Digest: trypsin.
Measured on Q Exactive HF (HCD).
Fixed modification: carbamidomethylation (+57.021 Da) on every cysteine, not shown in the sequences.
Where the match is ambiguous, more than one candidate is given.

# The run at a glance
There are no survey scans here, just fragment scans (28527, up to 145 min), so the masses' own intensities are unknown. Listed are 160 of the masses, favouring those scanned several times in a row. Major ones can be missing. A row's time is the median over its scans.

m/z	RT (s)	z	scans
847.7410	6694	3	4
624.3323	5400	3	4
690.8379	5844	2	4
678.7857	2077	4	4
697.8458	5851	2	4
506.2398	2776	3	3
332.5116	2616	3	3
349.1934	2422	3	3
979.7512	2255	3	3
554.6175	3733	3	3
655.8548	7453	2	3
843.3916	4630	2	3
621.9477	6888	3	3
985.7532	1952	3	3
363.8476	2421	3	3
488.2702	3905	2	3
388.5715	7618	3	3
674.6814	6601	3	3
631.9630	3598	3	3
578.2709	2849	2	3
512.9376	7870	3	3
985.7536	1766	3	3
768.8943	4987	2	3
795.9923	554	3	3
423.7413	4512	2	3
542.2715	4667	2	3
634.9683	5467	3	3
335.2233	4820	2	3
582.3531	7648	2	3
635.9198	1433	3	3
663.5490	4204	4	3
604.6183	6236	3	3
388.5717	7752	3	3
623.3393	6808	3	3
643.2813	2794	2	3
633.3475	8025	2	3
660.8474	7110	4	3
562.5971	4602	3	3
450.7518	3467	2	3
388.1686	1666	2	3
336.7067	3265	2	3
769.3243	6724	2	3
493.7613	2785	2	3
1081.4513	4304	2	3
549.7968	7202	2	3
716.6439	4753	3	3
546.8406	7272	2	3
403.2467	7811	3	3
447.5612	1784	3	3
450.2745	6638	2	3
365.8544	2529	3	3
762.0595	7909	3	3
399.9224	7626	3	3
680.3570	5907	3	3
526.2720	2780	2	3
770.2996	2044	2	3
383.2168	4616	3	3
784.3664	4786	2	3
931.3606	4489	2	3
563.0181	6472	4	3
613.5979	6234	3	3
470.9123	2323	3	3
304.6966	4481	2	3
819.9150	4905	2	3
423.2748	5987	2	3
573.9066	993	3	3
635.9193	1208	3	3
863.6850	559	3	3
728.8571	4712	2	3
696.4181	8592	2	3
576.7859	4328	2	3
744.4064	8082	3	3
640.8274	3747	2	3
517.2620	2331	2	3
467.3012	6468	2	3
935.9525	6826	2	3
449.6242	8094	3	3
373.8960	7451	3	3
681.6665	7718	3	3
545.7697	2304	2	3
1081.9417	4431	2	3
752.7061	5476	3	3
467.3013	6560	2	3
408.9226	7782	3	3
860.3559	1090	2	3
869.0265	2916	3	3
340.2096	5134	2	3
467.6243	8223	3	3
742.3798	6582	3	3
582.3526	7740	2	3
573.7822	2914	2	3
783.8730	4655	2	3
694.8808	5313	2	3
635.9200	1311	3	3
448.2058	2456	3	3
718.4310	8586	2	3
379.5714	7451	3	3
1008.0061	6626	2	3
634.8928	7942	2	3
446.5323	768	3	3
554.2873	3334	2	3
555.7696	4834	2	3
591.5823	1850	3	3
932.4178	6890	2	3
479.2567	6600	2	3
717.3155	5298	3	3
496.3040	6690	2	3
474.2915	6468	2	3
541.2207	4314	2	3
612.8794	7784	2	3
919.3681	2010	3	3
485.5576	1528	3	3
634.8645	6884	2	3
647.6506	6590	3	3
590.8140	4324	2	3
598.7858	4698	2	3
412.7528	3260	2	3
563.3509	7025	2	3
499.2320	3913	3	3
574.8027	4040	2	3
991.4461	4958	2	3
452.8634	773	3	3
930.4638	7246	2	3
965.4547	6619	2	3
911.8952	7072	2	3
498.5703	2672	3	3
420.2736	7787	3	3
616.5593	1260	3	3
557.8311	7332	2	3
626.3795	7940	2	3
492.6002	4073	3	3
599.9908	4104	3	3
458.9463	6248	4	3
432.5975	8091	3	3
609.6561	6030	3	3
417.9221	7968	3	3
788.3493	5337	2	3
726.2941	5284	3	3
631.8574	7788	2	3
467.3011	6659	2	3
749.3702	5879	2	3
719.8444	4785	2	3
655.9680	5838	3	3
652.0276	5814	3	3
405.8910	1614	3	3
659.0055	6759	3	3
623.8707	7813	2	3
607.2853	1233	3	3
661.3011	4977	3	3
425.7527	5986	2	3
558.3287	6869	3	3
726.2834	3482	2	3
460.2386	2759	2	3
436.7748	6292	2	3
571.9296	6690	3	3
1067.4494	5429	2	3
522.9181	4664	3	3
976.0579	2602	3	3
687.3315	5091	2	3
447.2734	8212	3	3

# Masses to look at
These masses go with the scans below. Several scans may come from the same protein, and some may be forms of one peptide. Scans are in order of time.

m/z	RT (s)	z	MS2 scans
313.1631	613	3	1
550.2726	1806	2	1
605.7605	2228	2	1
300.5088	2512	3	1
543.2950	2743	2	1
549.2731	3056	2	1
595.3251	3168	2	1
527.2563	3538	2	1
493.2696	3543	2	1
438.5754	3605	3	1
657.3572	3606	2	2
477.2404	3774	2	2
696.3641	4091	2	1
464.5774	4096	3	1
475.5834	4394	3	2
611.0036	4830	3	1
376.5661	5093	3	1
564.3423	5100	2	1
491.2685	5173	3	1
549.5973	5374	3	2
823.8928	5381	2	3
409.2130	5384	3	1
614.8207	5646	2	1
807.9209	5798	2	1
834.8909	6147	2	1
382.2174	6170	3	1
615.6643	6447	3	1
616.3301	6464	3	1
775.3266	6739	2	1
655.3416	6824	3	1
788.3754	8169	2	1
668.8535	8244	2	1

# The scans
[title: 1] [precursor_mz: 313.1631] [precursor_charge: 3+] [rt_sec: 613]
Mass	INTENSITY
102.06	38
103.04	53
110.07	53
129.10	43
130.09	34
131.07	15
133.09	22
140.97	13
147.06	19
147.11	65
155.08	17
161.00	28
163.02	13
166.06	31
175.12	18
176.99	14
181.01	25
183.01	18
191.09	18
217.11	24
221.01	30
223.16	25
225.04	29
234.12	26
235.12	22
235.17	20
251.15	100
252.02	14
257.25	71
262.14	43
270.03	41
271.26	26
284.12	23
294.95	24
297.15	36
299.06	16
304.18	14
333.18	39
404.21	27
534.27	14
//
Peak identities: E immonium at 102.06 | H immonium at 110.07 | y1-H2O at 129.10 | y1-NH3 at 130.09 | y1 at 147.11 | a2 at 223.16 | b2 at 251.15 | y2 at 262.14 | int(PGE) at 284.12 | y3 at 333.18 | y4 at 404.21 | b5 at 534.27
Assignment: IHPGEAADK (high, 99%)

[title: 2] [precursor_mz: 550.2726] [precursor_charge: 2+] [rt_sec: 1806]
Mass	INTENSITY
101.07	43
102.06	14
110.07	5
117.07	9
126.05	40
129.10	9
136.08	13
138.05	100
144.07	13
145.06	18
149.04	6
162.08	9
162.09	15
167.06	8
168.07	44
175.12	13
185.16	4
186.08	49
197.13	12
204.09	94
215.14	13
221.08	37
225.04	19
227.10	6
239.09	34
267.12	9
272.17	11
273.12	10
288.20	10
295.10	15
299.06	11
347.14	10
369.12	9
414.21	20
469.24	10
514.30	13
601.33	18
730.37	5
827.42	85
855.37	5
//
Peak identities: Q immonium at 101.07 | E immonium at 102.06 | a2 at 117.07 | b2 at 145.06 | y1 at 175.12 | b3 at 273.12 | y2 at 288.20 | y7^2+ at 414.21 | y8-H2O^2+ at 469.24 | y4 at 514.30 | y5 at 601.33 | y6 at 730.37 | y7 at 827.42
Assignment: SGQPESPELR (high, 99%)

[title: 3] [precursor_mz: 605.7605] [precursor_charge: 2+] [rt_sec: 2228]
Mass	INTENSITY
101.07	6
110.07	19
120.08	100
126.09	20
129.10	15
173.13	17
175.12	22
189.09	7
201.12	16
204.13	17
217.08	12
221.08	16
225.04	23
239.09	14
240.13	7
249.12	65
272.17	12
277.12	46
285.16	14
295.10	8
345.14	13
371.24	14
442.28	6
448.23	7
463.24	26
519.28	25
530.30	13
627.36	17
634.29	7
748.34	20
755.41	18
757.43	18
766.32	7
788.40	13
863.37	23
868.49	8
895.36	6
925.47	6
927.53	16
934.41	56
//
Peak identities: F immonium at 120.08 | y1 at 175.12 | a2 at 249.12 | b2 at 277.12 | y4 at 448.23 | y5 at 519.28 | y6 at 634.29 | y7 at 748.34 | y8 at 863.37 | y9 at 934.41
Assignment: FEADNDAAMAR (high, 99%)

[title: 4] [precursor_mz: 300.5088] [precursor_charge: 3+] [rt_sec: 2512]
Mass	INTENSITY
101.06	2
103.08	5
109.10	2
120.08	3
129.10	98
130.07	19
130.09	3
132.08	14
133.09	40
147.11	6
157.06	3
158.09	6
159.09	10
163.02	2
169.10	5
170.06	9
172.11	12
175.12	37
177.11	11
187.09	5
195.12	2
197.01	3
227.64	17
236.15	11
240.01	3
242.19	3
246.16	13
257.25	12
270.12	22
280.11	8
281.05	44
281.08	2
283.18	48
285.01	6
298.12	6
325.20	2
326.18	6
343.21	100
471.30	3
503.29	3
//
Peak identities: y1-NH3 at 158.09 | W immonium at 159.09 | y3^2+ at 172.11 | y1 at 175.12 | y4-NH3^2+ at 227.64 | y4^2+ at 236.15 | y2 at 246.16 | b2-H2O at 298.12 | y3-H2O at 325.20 | y3-NH3 at 326.18 | y3 at 343.21 | y4 at 471.30
Assignment: EWLKPAR (fairly high, 95%)

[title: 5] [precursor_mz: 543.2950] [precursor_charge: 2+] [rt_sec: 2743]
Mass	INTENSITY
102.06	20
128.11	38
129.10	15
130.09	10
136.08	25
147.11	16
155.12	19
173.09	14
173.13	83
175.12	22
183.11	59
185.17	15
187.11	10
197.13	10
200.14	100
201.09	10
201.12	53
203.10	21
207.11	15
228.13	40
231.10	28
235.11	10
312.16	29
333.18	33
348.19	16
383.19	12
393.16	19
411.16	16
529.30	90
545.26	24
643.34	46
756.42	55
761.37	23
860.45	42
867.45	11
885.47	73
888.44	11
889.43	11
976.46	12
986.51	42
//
Peak identities: E immonium at 102.06 | y1-H2O at 129.10 | y1-NH3 at 130.09 | y1 at 147.11 | a2 at 173.13 | b2-H2O at 183.11 | int(PV) at 197.13 | int(LN-CO) at 200.14 | b2 at 201.12 | int(TE-CO) at 203.10 | int(LN) at 228.13 | int(TE) at 231.10 | b3-H2O at 312.16 | y3 at 333.18 | int(PVGE) at 383.19 | y5 at 529.30 | y6 at 643.34 | y7 at 756.42 | y8-H2O at 867.45 | y8 at 885.47 | y9 at 986.51
Assignment: VTELNPVGEK (high, 99%)

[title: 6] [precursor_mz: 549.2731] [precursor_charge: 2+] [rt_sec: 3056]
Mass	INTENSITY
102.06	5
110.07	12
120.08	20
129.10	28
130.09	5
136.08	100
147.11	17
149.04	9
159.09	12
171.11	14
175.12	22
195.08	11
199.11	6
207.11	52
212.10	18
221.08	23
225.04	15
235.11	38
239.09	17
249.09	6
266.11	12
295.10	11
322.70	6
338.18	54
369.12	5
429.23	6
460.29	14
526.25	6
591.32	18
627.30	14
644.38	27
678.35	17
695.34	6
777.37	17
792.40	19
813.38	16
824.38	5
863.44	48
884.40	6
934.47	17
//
Peak identities: Y immonium at 136.08 | y1 at 175.12 | a2 at 207.11 | b2 at 235.11 | y4 at 460.29 | y5 at 591.32 | y6 at 678.35 | y7 at 792.40 | y8 at 863.44 | y9 at 934.47
Assignment: YAANSMLATR (high, 99%)

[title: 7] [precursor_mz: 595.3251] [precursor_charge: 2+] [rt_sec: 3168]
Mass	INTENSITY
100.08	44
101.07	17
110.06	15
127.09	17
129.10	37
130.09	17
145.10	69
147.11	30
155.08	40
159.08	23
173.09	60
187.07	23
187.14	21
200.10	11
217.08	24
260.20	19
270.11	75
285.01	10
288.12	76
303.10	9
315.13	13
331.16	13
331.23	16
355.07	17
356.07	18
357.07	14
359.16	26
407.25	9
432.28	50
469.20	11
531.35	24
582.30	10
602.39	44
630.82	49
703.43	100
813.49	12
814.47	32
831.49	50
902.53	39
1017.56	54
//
Peak identities: Q immonium at 101.07 | y1-H2O at 129.10 | y1-NH3 at 130.09 | a2 at 145.10 | y1 at 147.11 | b2-H2O at 155.08 | int(DA-CO) at 159.08 | b2 at 173.09 | int(DA) at 187.07 | int(AQ) at 200.10 | int(TD) at 217.08 | y2 at 260.20 | b3-H2O at 270.11 | b3 at 288.12 | int(DAQ) at 315.13 | a4 at 331.16 | y3 at 331.23 | b4 at 359.16 | y8-H2O^2+ at 407.25 | y4 at 432.28 | b5-H2O at 469.20 | y5 at 531.35 | y6 at 602.39 | y7 at 703.43 | y8-H2O at 813.49 | y8-NH3 at 814.47 | y8 at 831.49 | y9 at 902.53 | y10 at 1017.56
Assignment: ATDAQTAVTALK (high, 99%)

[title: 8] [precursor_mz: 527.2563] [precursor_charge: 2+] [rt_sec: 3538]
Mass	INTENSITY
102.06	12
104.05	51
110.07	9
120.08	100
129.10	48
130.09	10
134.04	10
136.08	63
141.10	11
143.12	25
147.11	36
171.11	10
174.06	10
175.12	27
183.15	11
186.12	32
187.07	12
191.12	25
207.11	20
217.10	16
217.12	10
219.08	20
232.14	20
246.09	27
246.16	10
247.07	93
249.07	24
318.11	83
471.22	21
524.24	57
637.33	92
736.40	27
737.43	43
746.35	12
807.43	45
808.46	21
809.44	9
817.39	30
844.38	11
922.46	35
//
Peak identities: E immonium at 102.06 | M immonium at 104.05 | Y immonium at 136.08 | int(AV-CO) at 143.12 | int(AV) at 171.11 | y1 at 175.12 | int(DA) at 187.07 | a2 at 219.08 | y2 at 232.14 | b2 at 247.07 | b3 at 318.11 | y4 at 524.24 | y5 at 637.33 | y6 at 736.40 | y7 at 807.43 | y8 at 922.46
Assignment: MDAVLYEGR (high, 99%)

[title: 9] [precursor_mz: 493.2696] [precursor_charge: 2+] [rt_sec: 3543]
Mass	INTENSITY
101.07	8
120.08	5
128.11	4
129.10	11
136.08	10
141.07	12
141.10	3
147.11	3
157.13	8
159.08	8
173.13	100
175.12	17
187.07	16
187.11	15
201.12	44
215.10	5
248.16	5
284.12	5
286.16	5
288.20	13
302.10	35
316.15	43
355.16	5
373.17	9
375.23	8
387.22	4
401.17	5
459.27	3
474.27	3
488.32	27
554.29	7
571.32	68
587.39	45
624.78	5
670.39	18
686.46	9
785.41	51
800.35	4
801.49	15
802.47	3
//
Peak identities: int(GE-CO) at 159.08 | a2 at 173.13 | y1 at 175.12 | int(GE) at 187.07 | int(VD-CO) at 187.11 | b2 at 201.12 | int(VD) at 215.10 | int(PGE) at 284.12 | y5^2+ at 286.16 | y2 at 288.20 | b3 at 316.15 | y4 at 474.27 | y5-NH3 at 554.29 | y5 at 571.32 | y6 at 670.39 | y7 at 785.41
Assignment: TVDVPGELR (high, 99%)

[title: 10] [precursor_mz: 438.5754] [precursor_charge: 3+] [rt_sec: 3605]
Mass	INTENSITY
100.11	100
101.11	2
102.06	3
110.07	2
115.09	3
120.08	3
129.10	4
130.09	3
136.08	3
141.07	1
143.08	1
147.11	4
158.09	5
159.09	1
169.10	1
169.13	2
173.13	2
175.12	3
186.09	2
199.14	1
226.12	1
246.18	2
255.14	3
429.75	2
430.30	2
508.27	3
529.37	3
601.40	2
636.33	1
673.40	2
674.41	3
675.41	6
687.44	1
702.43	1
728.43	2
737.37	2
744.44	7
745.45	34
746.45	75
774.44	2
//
Peak identities: E immonium at 102.06 | y1-H2O at 129.10 | y1-NH3 at 130.09 | y1 at 147.11 | a2 at 158.09 | b2 at 186.09 | y2 at 246.18 | a3 at 255.14 | y4 at 430.30 | y5 at 529.37 | y7 at 687.44
Assignment: NAPAGSESAVALVK (fairly high, 90%)

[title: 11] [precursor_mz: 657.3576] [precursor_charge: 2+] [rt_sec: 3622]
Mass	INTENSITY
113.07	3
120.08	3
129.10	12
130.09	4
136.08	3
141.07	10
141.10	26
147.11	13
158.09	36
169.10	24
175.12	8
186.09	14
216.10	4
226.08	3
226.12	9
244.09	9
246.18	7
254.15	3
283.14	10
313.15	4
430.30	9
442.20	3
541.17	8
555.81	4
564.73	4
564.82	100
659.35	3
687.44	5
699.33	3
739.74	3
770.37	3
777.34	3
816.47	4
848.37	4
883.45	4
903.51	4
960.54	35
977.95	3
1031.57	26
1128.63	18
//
Same neutral mass as scan 10, in a different charge state and at about the same time. Shared peaks include scan 10's b2, y1, y2, y4 and y7.
Peak identities: y1-H2O at 129.10 | y1-NH3 at 130.09 | int(AP-CO) at 141.10 | y1 at 147.11 | a2 at 158.09 | int(AP) at 169.10 | b2 at 186.09 | int(AGS) at 216.10 | int(PAG) at 226.12 | y2 at 246.18 | b3 at 283.14 | int(PAGS) at 313.15 | y4 at 430.30 | int(PAGSE) at 442.20 | y12-H2O^2+ at 555.81 | y12^2+ at 564.82 | y7 at 687.44 | y8 at 816.47 | y9 at 903.51 | y10 at 960.54 | y11 at 1031.57 | y12 at 1128.63
Assignment: NAPAGSESAVALVK (high, 99%)

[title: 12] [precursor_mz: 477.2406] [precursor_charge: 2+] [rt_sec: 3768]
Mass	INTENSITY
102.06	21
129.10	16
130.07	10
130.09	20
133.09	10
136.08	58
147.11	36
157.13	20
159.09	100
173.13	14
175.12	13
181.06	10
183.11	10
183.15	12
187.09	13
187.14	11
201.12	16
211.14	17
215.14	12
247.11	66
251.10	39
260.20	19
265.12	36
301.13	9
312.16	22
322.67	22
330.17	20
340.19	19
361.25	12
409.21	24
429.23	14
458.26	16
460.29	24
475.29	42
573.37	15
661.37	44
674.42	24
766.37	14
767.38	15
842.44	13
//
Peak identities: a1 at 102.06 | y1-H2O at 129.10 | y1-NH3 at 130.09 | Y immonium at 136.08 | y1 at 147.11 | W immonium at 159.09 | int(TI-CO) at 187.14 | int(TI) at 215.14 | y2 at 260.20 | a2 at 265.12 | int(WN) at 301.13 | y5-NH3^2+ at 322.67 | y3 at 361.25 | y4-NH3 at 458.26 | y4 at 475.29 | y5 at 661.37
Assignment: EYWNTIK (high, 99%)

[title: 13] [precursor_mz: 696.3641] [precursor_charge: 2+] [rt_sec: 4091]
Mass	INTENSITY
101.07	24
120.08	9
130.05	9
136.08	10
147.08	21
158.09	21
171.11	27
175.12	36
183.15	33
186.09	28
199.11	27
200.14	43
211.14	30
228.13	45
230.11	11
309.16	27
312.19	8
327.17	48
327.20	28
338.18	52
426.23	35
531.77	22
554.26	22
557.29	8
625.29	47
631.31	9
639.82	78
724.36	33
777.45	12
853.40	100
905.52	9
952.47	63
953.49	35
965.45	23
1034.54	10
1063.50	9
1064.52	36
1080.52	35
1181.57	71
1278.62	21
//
Peak identities: Q immonium at 101.07 | Y immonium at 136.08 | y1-NH3 at 158.09 | int(VA) at 171.11 | y1 at 175.12 | a2 at 183.15 | int(PT) at 199.11 | int(QV-CO) at 200.14 | b2 at 211.14 | int(QV) at 228.13 | int(TQ) at 230.11 | int(PTQ-H2O) at 309.16 | b3 at 312.19 | int(PTQ) at 327.17 | y2 at 338.18 | int(PTQV) at 426.23 | y9-H2O^2+ at 531.77 | y4 at 554.26 | y5 at 625.29 | y11-NH3^2+ at 631.31 | y11^2+ at 639.82 | y6 at 724.36 | y7 at 853.40 | y8 at 952.47 | y9-NH3 at 1063.50 | y9 at 1080.52 | y10 at 1181.57 | y11 at 1278.62
Assignment: IPTQVEVASEYR (high, 99%)

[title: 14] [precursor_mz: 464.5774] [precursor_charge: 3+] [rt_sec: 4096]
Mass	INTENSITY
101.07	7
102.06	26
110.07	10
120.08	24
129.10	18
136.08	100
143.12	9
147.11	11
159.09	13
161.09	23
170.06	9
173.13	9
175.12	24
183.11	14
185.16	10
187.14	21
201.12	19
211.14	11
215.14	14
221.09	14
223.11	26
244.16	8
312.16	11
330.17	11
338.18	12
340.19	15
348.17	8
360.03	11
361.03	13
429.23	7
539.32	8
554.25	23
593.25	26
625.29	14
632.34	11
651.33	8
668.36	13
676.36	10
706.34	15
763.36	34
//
The same neutral mass as scan 13, at another charge and at about the same time. The peaks in common include that scan's b2, y1, y2, y4 and y5.
Peak identities: Q immonium at 101.07 | E immonium at 102.06 | Y immonium at 136.08 | y1 at 175.12 | b2 at 211.14 | y2 at 338.18 | b5 at 539.32 | y4 at 554.25 | y5 at 625.29 | b6-NH3 at 651.33 | b6 at 668.36
Assignment: IPTQVEVASEYR (high, 99%)

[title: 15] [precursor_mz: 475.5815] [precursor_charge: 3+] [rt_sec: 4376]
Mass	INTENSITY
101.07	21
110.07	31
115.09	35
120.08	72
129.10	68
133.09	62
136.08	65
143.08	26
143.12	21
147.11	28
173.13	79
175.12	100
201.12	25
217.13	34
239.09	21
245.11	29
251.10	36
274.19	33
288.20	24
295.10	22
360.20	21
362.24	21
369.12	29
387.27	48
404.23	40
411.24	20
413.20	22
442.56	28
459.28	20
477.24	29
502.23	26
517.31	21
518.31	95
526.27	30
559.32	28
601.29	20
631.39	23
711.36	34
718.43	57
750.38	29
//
Peak identities: Q immonium at 101.07 | H immonium at 110.07 | F immonium at 120.08 | y1 at 175.12 | y3 at 411.24 | y11^3+ at 442.56 | int(PFEQ) at 502.23 | y4 at 526.27 | b5 at 601.29 | y6 at 711.36
Assignment: VPFEQIGQDVHR (fairly high, 90%)

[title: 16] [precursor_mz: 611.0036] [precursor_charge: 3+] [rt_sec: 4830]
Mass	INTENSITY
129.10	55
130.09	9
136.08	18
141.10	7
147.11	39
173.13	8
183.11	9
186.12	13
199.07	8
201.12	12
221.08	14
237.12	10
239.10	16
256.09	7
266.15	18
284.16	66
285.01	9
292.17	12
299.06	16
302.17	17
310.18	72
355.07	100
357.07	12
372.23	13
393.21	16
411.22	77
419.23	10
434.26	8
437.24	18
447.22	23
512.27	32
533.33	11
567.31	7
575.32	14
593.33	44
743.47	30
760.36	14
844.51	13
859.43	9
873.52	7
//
Peak identities: y1-H2O at 129.10 | y1-NH3 at 130.09 | Y immonium at 136.08 | y1 at 147.11 | b2 at 186.12 | b3-NH3 at 266.15 | y7^2+ at 372.23 | y4 at 434.26 | y5 at 533.33 | y7 at 743.47 | b8 at 760.36 | y8 at 844.51 | b9 at 859.43
Assignment: GKPAGYDAVQTPIVSVTK (fairly high, 90%)

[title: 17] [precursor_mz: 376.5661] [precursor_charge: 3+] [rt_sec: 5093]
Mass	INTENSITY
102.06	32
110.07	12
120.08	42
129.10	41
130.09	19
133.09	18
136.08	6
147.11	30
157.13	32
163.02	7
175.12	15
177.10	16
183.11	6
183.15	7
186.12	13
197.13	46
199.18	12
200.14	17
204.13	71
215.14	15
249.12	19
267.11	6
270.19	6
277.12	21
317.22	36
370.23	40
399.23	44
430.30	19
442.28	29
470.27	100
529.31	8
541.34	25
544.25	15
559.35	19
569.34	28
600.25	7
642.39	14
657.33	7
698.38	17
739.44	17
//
Peak identities: E immonium at 102.06 | y1-H2O at 129.10 | y1-NH3 at 130.09 | y1 at 147.11 | y2-H2O at 186.12 | y2 at 204.13 | b2 at 270.19 | y3 at 317.22 | b3 at 399.23 | y4 at 430.30 | a4 at 442.28 | b4 at 470.27 | y5-H2O at 541.34 | y5 at 559.35 | b5 at 569.34 | b6 at 698.38
Assignment: RIEAVELLGK (high, 99%)

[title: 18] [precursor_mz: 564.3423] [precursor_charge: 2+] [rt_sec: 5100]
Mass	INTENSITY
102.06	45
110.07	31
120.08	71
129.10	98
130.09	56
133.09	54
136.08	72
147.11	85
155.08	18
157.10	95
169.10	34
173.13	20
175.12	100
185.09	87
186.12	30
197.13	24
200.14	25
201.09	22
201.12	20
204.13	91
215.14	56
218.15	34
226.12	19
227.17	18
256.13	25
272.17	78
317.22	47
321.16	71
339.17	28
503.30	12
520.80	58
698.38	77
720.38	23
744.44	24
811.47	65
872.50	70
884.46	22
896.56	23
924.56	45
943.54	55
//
The same neutral mass as scan 17, at another charge and at about the same time. Recurring here: scan 17's b6, y1, y2 and y3.
Peak identities: E immonium at 102.06 | y1-H2O at 129.10 | y1-NH3 at 130.09 | y1 at 147.11 | y2-H2O at 186.12 | y2 at 204.13 | y3 at 317.22 | b6 at 698.38 | b7 at 811.47 | a8 at 896.56 | b8 at 924.56
Assignment: RIEAVELLGK (fairly high, 90%)

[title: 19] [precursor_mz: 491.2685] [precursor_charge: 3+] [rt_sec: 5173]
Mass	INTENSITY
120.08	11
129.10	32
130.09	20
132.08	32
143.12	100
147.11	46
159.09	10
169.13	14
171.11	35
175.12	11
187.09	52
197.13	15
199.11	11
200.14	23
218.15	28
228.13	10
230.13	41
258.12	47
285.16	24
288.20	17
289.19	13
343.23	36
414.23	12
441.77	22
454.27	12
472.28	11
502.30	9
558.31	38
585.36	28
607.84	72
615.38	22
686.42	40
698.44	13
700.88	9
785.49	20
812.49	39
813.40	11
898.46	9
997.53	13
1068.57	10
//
Peak identities: y1-H2O at 129.10 | y1-NH3 at 130.09 | y1 at 147.11 | W immonium at 159.09 | y2-H2O at 200.14 | y2 at 218.15 | a2 at 230.13 | b2 at 258.12 | y3 at 289.19 | y10^2+ at 558.31 | y11^2+ at 607.84 | y12^2+ at 700.88
Assignment: AWVAIREDEIAAK (high, 99%)

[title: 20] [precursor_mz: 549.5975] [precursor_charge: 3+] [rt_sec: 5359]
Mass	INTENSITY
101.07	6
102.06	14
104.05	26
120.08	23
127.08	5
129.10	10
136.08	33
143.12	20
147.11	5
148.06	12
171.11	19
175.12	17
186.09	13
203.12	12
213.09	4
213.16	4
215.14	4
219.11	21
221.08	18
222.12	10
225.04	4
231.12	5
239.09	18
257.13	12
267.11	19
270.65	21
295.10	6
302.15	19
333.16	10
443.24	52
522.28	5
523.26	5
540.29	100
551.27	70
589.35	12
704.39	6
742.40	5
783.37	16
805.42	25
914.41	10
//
Peak identities: Q immonium at 101.07 | E immonium at 102.06 | M immonium at 104.05 | F immonium at 120.08 | a2 at 143.12 | b2 at 171.11 | y1 at 175.12 | int(GQ) at 186.09 | int(MV-CO) at 203.12 | y4^2+ at 222.12 | int(MV) at 231.12 | y5^2+ at 270.65 | b3 at 302.15 | int(FGQ) at 333.16 | y4 at 443.24 | y5-NH3 at 523.26 | y5 at 540.29 | y7 at 783.37 | y8 at 914.41
Assignment: VAMVFGQMNEPPGNR (high, 99%)

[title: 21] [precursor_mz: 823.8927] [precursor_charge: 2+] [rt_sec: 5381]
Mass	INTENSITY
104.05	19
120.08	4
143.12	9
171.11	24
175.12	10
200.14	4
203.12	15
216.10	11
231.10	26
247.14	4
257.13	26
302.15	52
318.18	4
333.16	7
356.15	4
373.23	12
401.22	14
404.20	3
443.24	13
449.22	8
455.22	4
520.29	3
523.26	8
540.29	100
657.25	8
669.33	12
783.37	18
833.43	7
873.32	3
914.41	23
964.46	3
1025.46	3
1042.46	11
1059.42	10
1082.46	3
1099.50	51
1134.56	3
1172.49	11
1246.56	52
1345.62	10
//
The same neutral mass as scan 20, at another charge and at about the same time. Recurring here: scan 20's b2, b3, y1, y4, y5, y7 and y8.
Peak identities: M immonium at 104.05 | F immonium at 120.08 | a2 at 143.12 | b2 at 171.11 | y1 at 175.12 | int(VF) at 247.14 | b3 at 302.15 | int(FGQ) at 333.16 | a4 at 373.23 | b4 at 401.22 | y4 at 443.24 | int(AMVF) at 449.22 | y5-NH3 at 523.26 | y5 at 540.29 | y6 at 669.33 | y7 at 783.37 | y8 at 914.41 | y9-NH3 at 1025.46 | y9 at 1042.46 | y10-NH3 at 1082.46 | y10 at 1099.50 | y11 at 1246.56 | y12 at 1345.62
Assignment: VAMVFGQMNEPPGNR (high, 99%)

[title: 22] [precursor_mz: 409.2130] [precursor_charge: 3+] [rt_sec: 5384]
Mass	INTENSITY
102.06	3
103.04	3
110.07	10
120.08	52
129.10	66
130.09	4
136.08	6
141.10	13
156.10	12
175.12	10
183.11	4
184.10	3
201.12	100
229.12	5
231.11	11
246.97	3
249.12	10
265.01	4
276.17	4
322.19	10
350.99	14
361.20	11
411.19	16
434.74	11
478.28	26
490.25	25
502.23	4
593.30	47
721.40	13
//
Peak identities: E immonium at 102.06 | F immonium at 120.08 | y1 at 175.12 | a2 at 201.12 | b2 at 229.12 | int(FK) at 276.17 | y2 at 322.19 | y6^2+ at 361.20 | y7^2+ at 434.74 | y4 at 478.28 | y8-H2O^2+ at 490.25 | y5 at 593.30 | y6 at 721.40
Assignment: DIEFKDGVFR (high, 99%)

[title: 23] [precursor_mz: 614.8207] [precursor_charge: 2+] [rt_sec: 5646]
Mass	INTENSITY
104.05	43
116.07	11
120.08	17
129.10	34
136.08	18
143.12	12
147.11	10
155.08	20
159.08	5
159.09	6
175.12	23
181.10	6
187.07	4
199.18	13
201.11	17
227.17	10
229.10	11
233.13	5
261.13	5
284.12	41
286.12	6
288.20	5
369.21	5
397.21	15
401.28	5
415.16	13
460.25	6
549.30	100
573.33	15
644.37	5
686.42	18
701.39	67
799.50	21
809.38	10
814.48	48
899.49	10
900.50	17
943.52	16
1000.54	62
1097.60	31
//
Peak identities: M immonium at 104.05 | int(PG) at 155.08 | int(GE-CO) at 159.08 | y1 at 175.12 | int(GE) at 187.07 | int(LL-CO) at 199.18 | a2 at 201.11 | int(LL) at 227.17 | b2 at 229.10 | int(PGE) at 284.12 | b3 at 286.12 | y2 at 288.20 | int(PGEL) at 397.21 | y3 at 401.28 | b4 at 415.16 | y10^2+ at 549.30 | y5 at 644.37 | y6 at 701.39 | y7 at 814.48 | y8 at 943.52 | y9 at 1000.54 | y10 at 1097.60
Assignment: MPGELGNELLR (high, 99%)

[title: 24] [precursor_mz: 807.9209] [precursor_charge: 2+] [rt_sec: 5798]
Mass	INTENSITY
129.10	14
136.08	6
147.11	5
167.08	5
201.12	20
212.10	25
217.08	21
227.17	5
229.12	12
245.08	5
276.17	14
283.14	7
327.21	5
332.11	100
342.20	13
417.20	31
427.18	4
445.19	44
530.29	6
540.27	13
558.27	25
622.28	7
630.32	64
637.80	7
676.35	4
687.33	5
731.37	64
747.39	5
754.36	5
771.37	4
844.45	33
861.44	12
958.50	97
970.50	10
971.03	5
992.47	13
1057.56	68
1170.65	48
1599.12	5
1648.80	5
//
Peak identities: int(DI-CO) at 201.12 | b2 at 217.08 | int(IL) at 227.17 | int(DI) at 229.12 | int(ED) at 245.08 | y2 at 276.17 | int(LVN) at 327.21 | b3 at 332.11 | int(DIL) at 342.20 | a4 at 417.20 | b4-H2O at 427.18 | b4 at 445.19 | a5 at 530.29 | b5-H2O at 540.27 | b5 at 558.27 | y5 at 630.32 | y6 at 731.37 | b7-NH3 at 754.36 | y7 at 844.45 | y8 at 958.50 | y9 at 1057.56 | y10 at 1170.65
Assignment: SEDILVNITPQETR (high, 99%)

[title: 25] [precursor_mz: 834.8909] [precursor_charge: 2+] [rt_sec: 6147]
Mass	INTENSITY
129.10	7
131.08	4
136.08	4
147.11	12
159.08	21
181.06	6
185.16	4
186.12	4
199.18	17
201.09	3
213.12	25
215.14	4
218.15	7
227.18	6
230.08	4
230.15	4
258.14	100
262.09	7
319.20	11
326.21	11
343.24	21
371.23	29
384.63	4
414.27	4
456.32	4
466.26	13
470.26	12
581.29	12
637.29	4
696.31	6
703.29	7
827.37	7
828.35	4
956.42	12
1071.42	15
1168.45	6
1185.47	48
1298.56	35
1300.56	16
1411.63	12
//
Peak identities: y1-H2O at 129.10 | a2 at 131.08 | y1 at 147.11 | b2 at 159.08 | int(IL-CO) at 199.18 | y2 at 218.15 | int(IL) at 227.18 | int(ND) at 230.08 | a3 at 230.15 | b3 at 258.14 | y3 at 319.20 | a4 at 343.24 | b4 at 371.23 | y4 at 466.26 | y5 at 581.29 | y6 at 696.31 | y7 at 827.37 | y9 at 1071.42 | y10-NH3 at 1168.45 | y10 at 1185.47 | y11 at 1298.56 | y12 at 1411.63
Assignment: TGVILNDEMDDFTAK (high, 99%)

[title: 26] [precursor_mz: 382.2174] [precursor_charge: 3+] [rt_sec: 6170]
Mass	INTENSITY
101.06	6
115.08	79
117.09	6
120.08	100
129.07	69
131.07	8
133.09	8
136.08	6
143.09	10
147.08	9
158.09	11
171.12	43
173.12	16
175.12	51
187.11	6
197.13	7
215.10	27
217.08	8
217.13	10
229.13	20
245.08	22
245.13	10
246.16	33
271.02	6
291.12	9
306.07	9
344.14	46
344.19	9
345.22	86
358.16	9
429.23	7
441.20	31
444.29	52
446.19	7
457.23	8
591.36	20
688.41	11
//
Peak identities: F immonium at 120.08 | y1-NH3 at 158.09 | y3^2+ at 173.12 | y1 at 175.12 | a2 at 187.11 | b2 at 215.10 | int(DE-CO) at 217.08 | int(PF-CO) at 217.13 | y2-NH3 at 229.13 | int(DE) at 245.08 | int(PF) at 245.13 | y2 at 246.16 | b3 at 344.14 | int(PFV) at 344.19 | y3 at 345.22 | int(DEI) at 358.16 | a4 at 429.23 | y4 at 444.29 | b4 at 457.23 | y5 at 591.36 | y6 at 688.41
Assignment: VDEIPFVVAR (high, 99%)

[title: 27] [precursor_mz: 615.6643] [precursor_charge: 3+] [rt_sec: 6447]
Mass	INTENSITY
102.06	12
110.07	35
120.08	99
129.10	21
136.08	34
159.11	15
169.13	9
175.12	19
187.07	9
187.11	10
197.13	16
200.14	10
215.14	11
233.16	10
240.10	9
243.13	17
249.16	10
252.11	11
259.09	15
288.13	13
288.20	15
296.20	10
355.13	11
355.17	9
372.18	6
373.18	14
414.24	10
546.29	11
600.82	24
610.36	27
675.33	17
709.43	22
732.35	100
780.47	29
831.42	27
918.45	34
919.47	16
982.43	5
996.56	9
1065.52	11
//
Peak identities: E immonium at 102.06 | F immonium at 120.08 | int(SV-CO) at 159.11 | int(VP-CO) at 169.13 | y1 at 175.12 | int(GE) at 187.07 | int(SV) at 187.11 | int(VP) at 197.13 | b2 at 200.14 | int(EL-CO) at 215.14 | int(EL) at 243.13 | int(EE) at 259.09 | y2 at 288.20 | int(VPV) at 296.20 | int(EEL) at 372.18 | b4 at 414.24 | y4 at 546.29 | b6 at 610.36 | y5 at 675.33 | b7 at 709.43 | y6 at 732.35 | b8 at 780.47 | y7 at 831.42 | y8 at 918.45 | b10-H2O at 996.56 | y9 at 1065.52
Assignment: AKDVPVVAFSVGEEELR (high, 99%)

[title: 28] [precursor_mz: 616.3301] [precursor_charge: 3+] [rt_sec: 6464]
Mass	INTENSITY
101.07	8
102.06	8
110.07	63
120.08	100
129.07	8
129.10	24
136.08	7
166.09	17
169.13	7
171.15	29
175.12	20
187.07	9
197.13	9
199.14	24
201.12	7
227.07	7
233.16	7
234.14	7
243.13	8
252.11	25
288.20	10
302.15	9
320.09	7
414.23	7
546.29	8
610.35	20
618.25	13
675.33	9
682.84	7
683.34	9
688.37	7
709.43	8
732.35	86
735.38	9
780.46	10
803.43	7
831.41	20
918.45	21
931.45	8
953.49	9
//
Peak identities: E immonium at 102.06 | F immonium at 120.08 | int(VP-CO) at 169.13 | int(VV-CO) at 171.15 | y1 at 175.12 | int(GE) at 187.07 | int(VP) at 197.13 | int(VV) at 199.14 | int(EL) at 243.13 | y2 at 288.20 | b4 at 414.23 | y4 at 546.29 | b6 at 610.35 | y5 at 675.33 | b7 at 709.43 | y6 at 732.35 | b8 at 780.46 | y7 at 831.41 | y8 at 918.45
Assignment: AKDVPVVAFSVGEEELR at M+2 (high, 99%)

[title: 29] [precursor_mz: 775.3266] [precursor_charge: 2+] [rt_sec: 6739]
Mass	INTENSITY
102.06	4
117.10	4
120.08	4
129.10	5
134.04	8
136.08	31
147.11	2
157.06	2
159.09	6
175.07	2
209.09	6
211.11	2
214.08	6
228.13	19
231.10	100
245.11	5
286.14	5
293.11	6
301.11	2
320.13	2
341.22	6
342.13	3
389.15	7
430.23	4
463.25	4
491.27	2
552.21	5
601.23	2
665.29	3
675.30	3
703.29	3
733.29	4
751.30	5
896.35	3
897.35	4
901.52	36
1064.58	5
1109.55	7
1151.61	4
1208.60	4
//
Peak identities: E immonium at 102.06 | y1 at 134.04 | Y immonium at 136.08 | W immonium at 159.09 | y2 at 231.10 | int(YE) at 293.11 | y3-H2O at 342.13 | int(SWD) at 389.15 | int(YSWD) at 552.21 | b6-H2O at 733.29 | b6 at 751.30 | b7-H2O at 896.35 | b7-NH3 at 897.35
Assignment: QAYSWDYIYEPD (low, 45%)

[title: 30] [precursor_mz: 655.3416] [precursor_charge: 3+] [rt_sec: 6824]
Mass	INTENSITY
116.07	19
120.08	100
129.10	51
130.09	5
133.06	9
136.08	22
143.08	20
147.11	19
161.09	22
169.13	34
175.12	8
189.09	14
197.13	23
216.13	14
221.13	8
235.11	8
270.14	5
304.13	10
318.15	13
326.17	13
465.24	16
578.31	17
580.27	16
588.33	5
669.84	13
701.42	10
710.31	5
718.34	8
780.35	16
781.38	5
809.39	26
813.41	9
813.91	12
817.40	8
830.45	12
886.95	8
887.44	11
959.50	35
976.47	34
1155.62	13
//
Peak identities: y1-H2O at 129.10 | y1-NH3 at 130.09 | Y immonium at 136.08 | y1 at 147.11 | b5-H2O^2+ at 318.15 | int(PVE) at 326.17 | y10^2+ at 578.31 | y5 at 588.33 | y6 at 701.42 | b6 at 710.31 | b7 at 809.39 | b14^2+ at 817.40 | y7 at 830.45 | y8 at 959.50 | y10 at 1155.62
Assignment: MKETYGVPVEEIQEAIK (high, 99%)

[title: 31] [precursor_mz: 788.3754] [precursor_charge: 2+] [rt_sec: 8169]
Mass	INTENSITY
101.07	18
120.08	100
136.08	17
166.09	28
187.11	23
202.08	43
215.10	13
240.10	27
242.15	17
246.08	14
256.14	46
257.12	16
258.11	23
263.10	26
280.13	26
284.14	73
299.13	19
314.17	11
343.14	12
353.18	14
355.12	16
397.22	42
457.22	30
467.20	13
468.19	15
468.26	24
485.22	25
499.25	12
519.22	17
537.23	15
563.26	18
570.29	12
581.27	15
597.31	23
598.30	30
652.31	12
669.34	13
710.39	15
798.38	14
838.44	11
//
Peak identities: Q immonium at 101.07 | F immonium at 120.08 | y1 at 166.09 | b2 at 202.08 | int(QE-H2O) at 240.10 | int(LQ) at 242.15 | int(PW-CO) at 256.14 | int(QQ) at 257.12 | int(QE) at 258.11 | y2-NH3 at 263.10 | y2 at 280.13 | int(PW) at 284.14 | b3 at 299.13 | int(LAE) at 314.17 | int(PWL) at 397.22 | a4 at 457.22 | b4-H2O at 467.20 | b4-NH3 at 468.19 | int(PWLA) at 468.26 | b4 at 485.22 | int(ELQQ) at 499.25 | y4-H2O at 519.22 | y4 at 537.23 | b5-NH3 at 581.27 | int(PWLAE) at 597.31 | b5 at 598.30 | b6-NH3 at 652.31 | b6 at 669.34 | int(PWLAEL) at 710.39 | b7 at 798.38
Assignment: SNPWLAELQQENF (high, 99%)

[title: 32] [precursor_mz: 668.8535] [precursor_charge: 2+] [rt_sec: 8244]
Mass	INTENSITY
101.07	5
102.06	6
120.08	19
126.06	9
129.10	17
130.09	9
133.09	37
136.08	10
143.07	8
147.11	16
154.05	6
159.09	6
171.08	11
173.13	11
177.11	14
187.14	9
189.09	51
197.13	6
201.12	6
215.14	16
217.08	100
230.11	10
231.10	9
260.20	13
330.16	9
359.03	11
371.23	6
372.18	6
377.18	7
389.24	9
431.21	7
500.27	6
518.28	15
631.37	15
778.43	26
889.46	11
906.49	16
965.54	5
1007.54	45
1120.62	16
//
Peak identities: Q immonium at 101.07 | E immonium at 102.06 | F immonium at 120.08 | y1-H2O at 129.10 | y1-NH3 at 130.09 | y1 at 147.11 | int(IT-CO) at 187.14 | a2 at 189.09 | int(IT-H2O) at 197.13 | int(IT) at 215.14 | b2 at 217.08 | int(TQ) at 230.11 | y2 at 260.20 | b3 at 330.16 | y3-H2O at 371.23 | int(LEE) at 372.18 | int(TQF) at 377.18 | y3 at 389.24 | b4 at 431.21 | y4-H2O at 500.27 | y4 at 518.28 | y5 at 631.37 | y6 at 778.43 | y7-NH3 at 889.46 | y7 at 906.49 | y8 at 1007.54 | y9 at 1120.62
Assignment: SEITQFLEELK (high, 99%)

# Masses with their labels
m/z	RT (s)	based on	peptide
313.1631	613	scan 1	IHPGEAADK
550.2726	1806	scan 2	SGQPESPELR
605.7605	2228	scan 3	FEADNDAAMAR
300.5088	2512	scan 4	EWLKPAR
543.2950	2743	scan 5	VTELNPVGEK
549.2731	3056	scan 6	YAANSMLATR
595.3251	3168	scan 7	ATDAQTAVTALK
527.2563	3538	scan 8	MDAVLYEGR
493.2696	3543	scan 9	TVDVPGELR
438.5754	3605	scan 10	NAPAGSESAVALVK
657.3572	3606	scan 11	NAPAGSESAVALVK
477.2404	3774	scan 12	EYWNTIK
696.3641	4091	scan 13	IPTQVEVASEYR
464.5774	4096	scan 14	IPTQVEVASEYR
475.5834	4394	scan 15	VPFEQIGQDVHR
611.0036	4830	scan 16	GKPAGYDAVQTPIVSVTK
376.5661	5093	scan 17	RIEAVELLGK
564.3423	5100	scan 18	RIEAVELLGK
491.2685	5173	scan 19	AWVAIREDEIAAK
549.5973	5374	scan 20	VAMVFGQMNEPPGNR
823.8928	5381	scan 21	VAMVFGQMNEPPGNR
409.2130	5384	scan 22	DIEFKDGVFR
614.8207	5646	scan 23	MPGELGNELLR
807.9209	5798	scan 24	SEDILVNITPQETR
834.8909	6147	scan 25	TGVILNDEMDDFTAK
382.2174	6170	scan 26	VDEIPFVVAR
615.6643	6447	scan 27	AKDVPVVAFSVGEEELR
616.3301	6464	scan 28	AKDVPVVAFSVGEEELR at M+2
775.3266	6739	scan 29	QAYSWDYIYEPD (only a guess)
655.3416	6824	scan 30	MKETYGVPVEEIQEAIK
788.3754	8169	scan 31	SNPWLAELQQENF
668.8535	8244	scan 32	SEITQFLEELK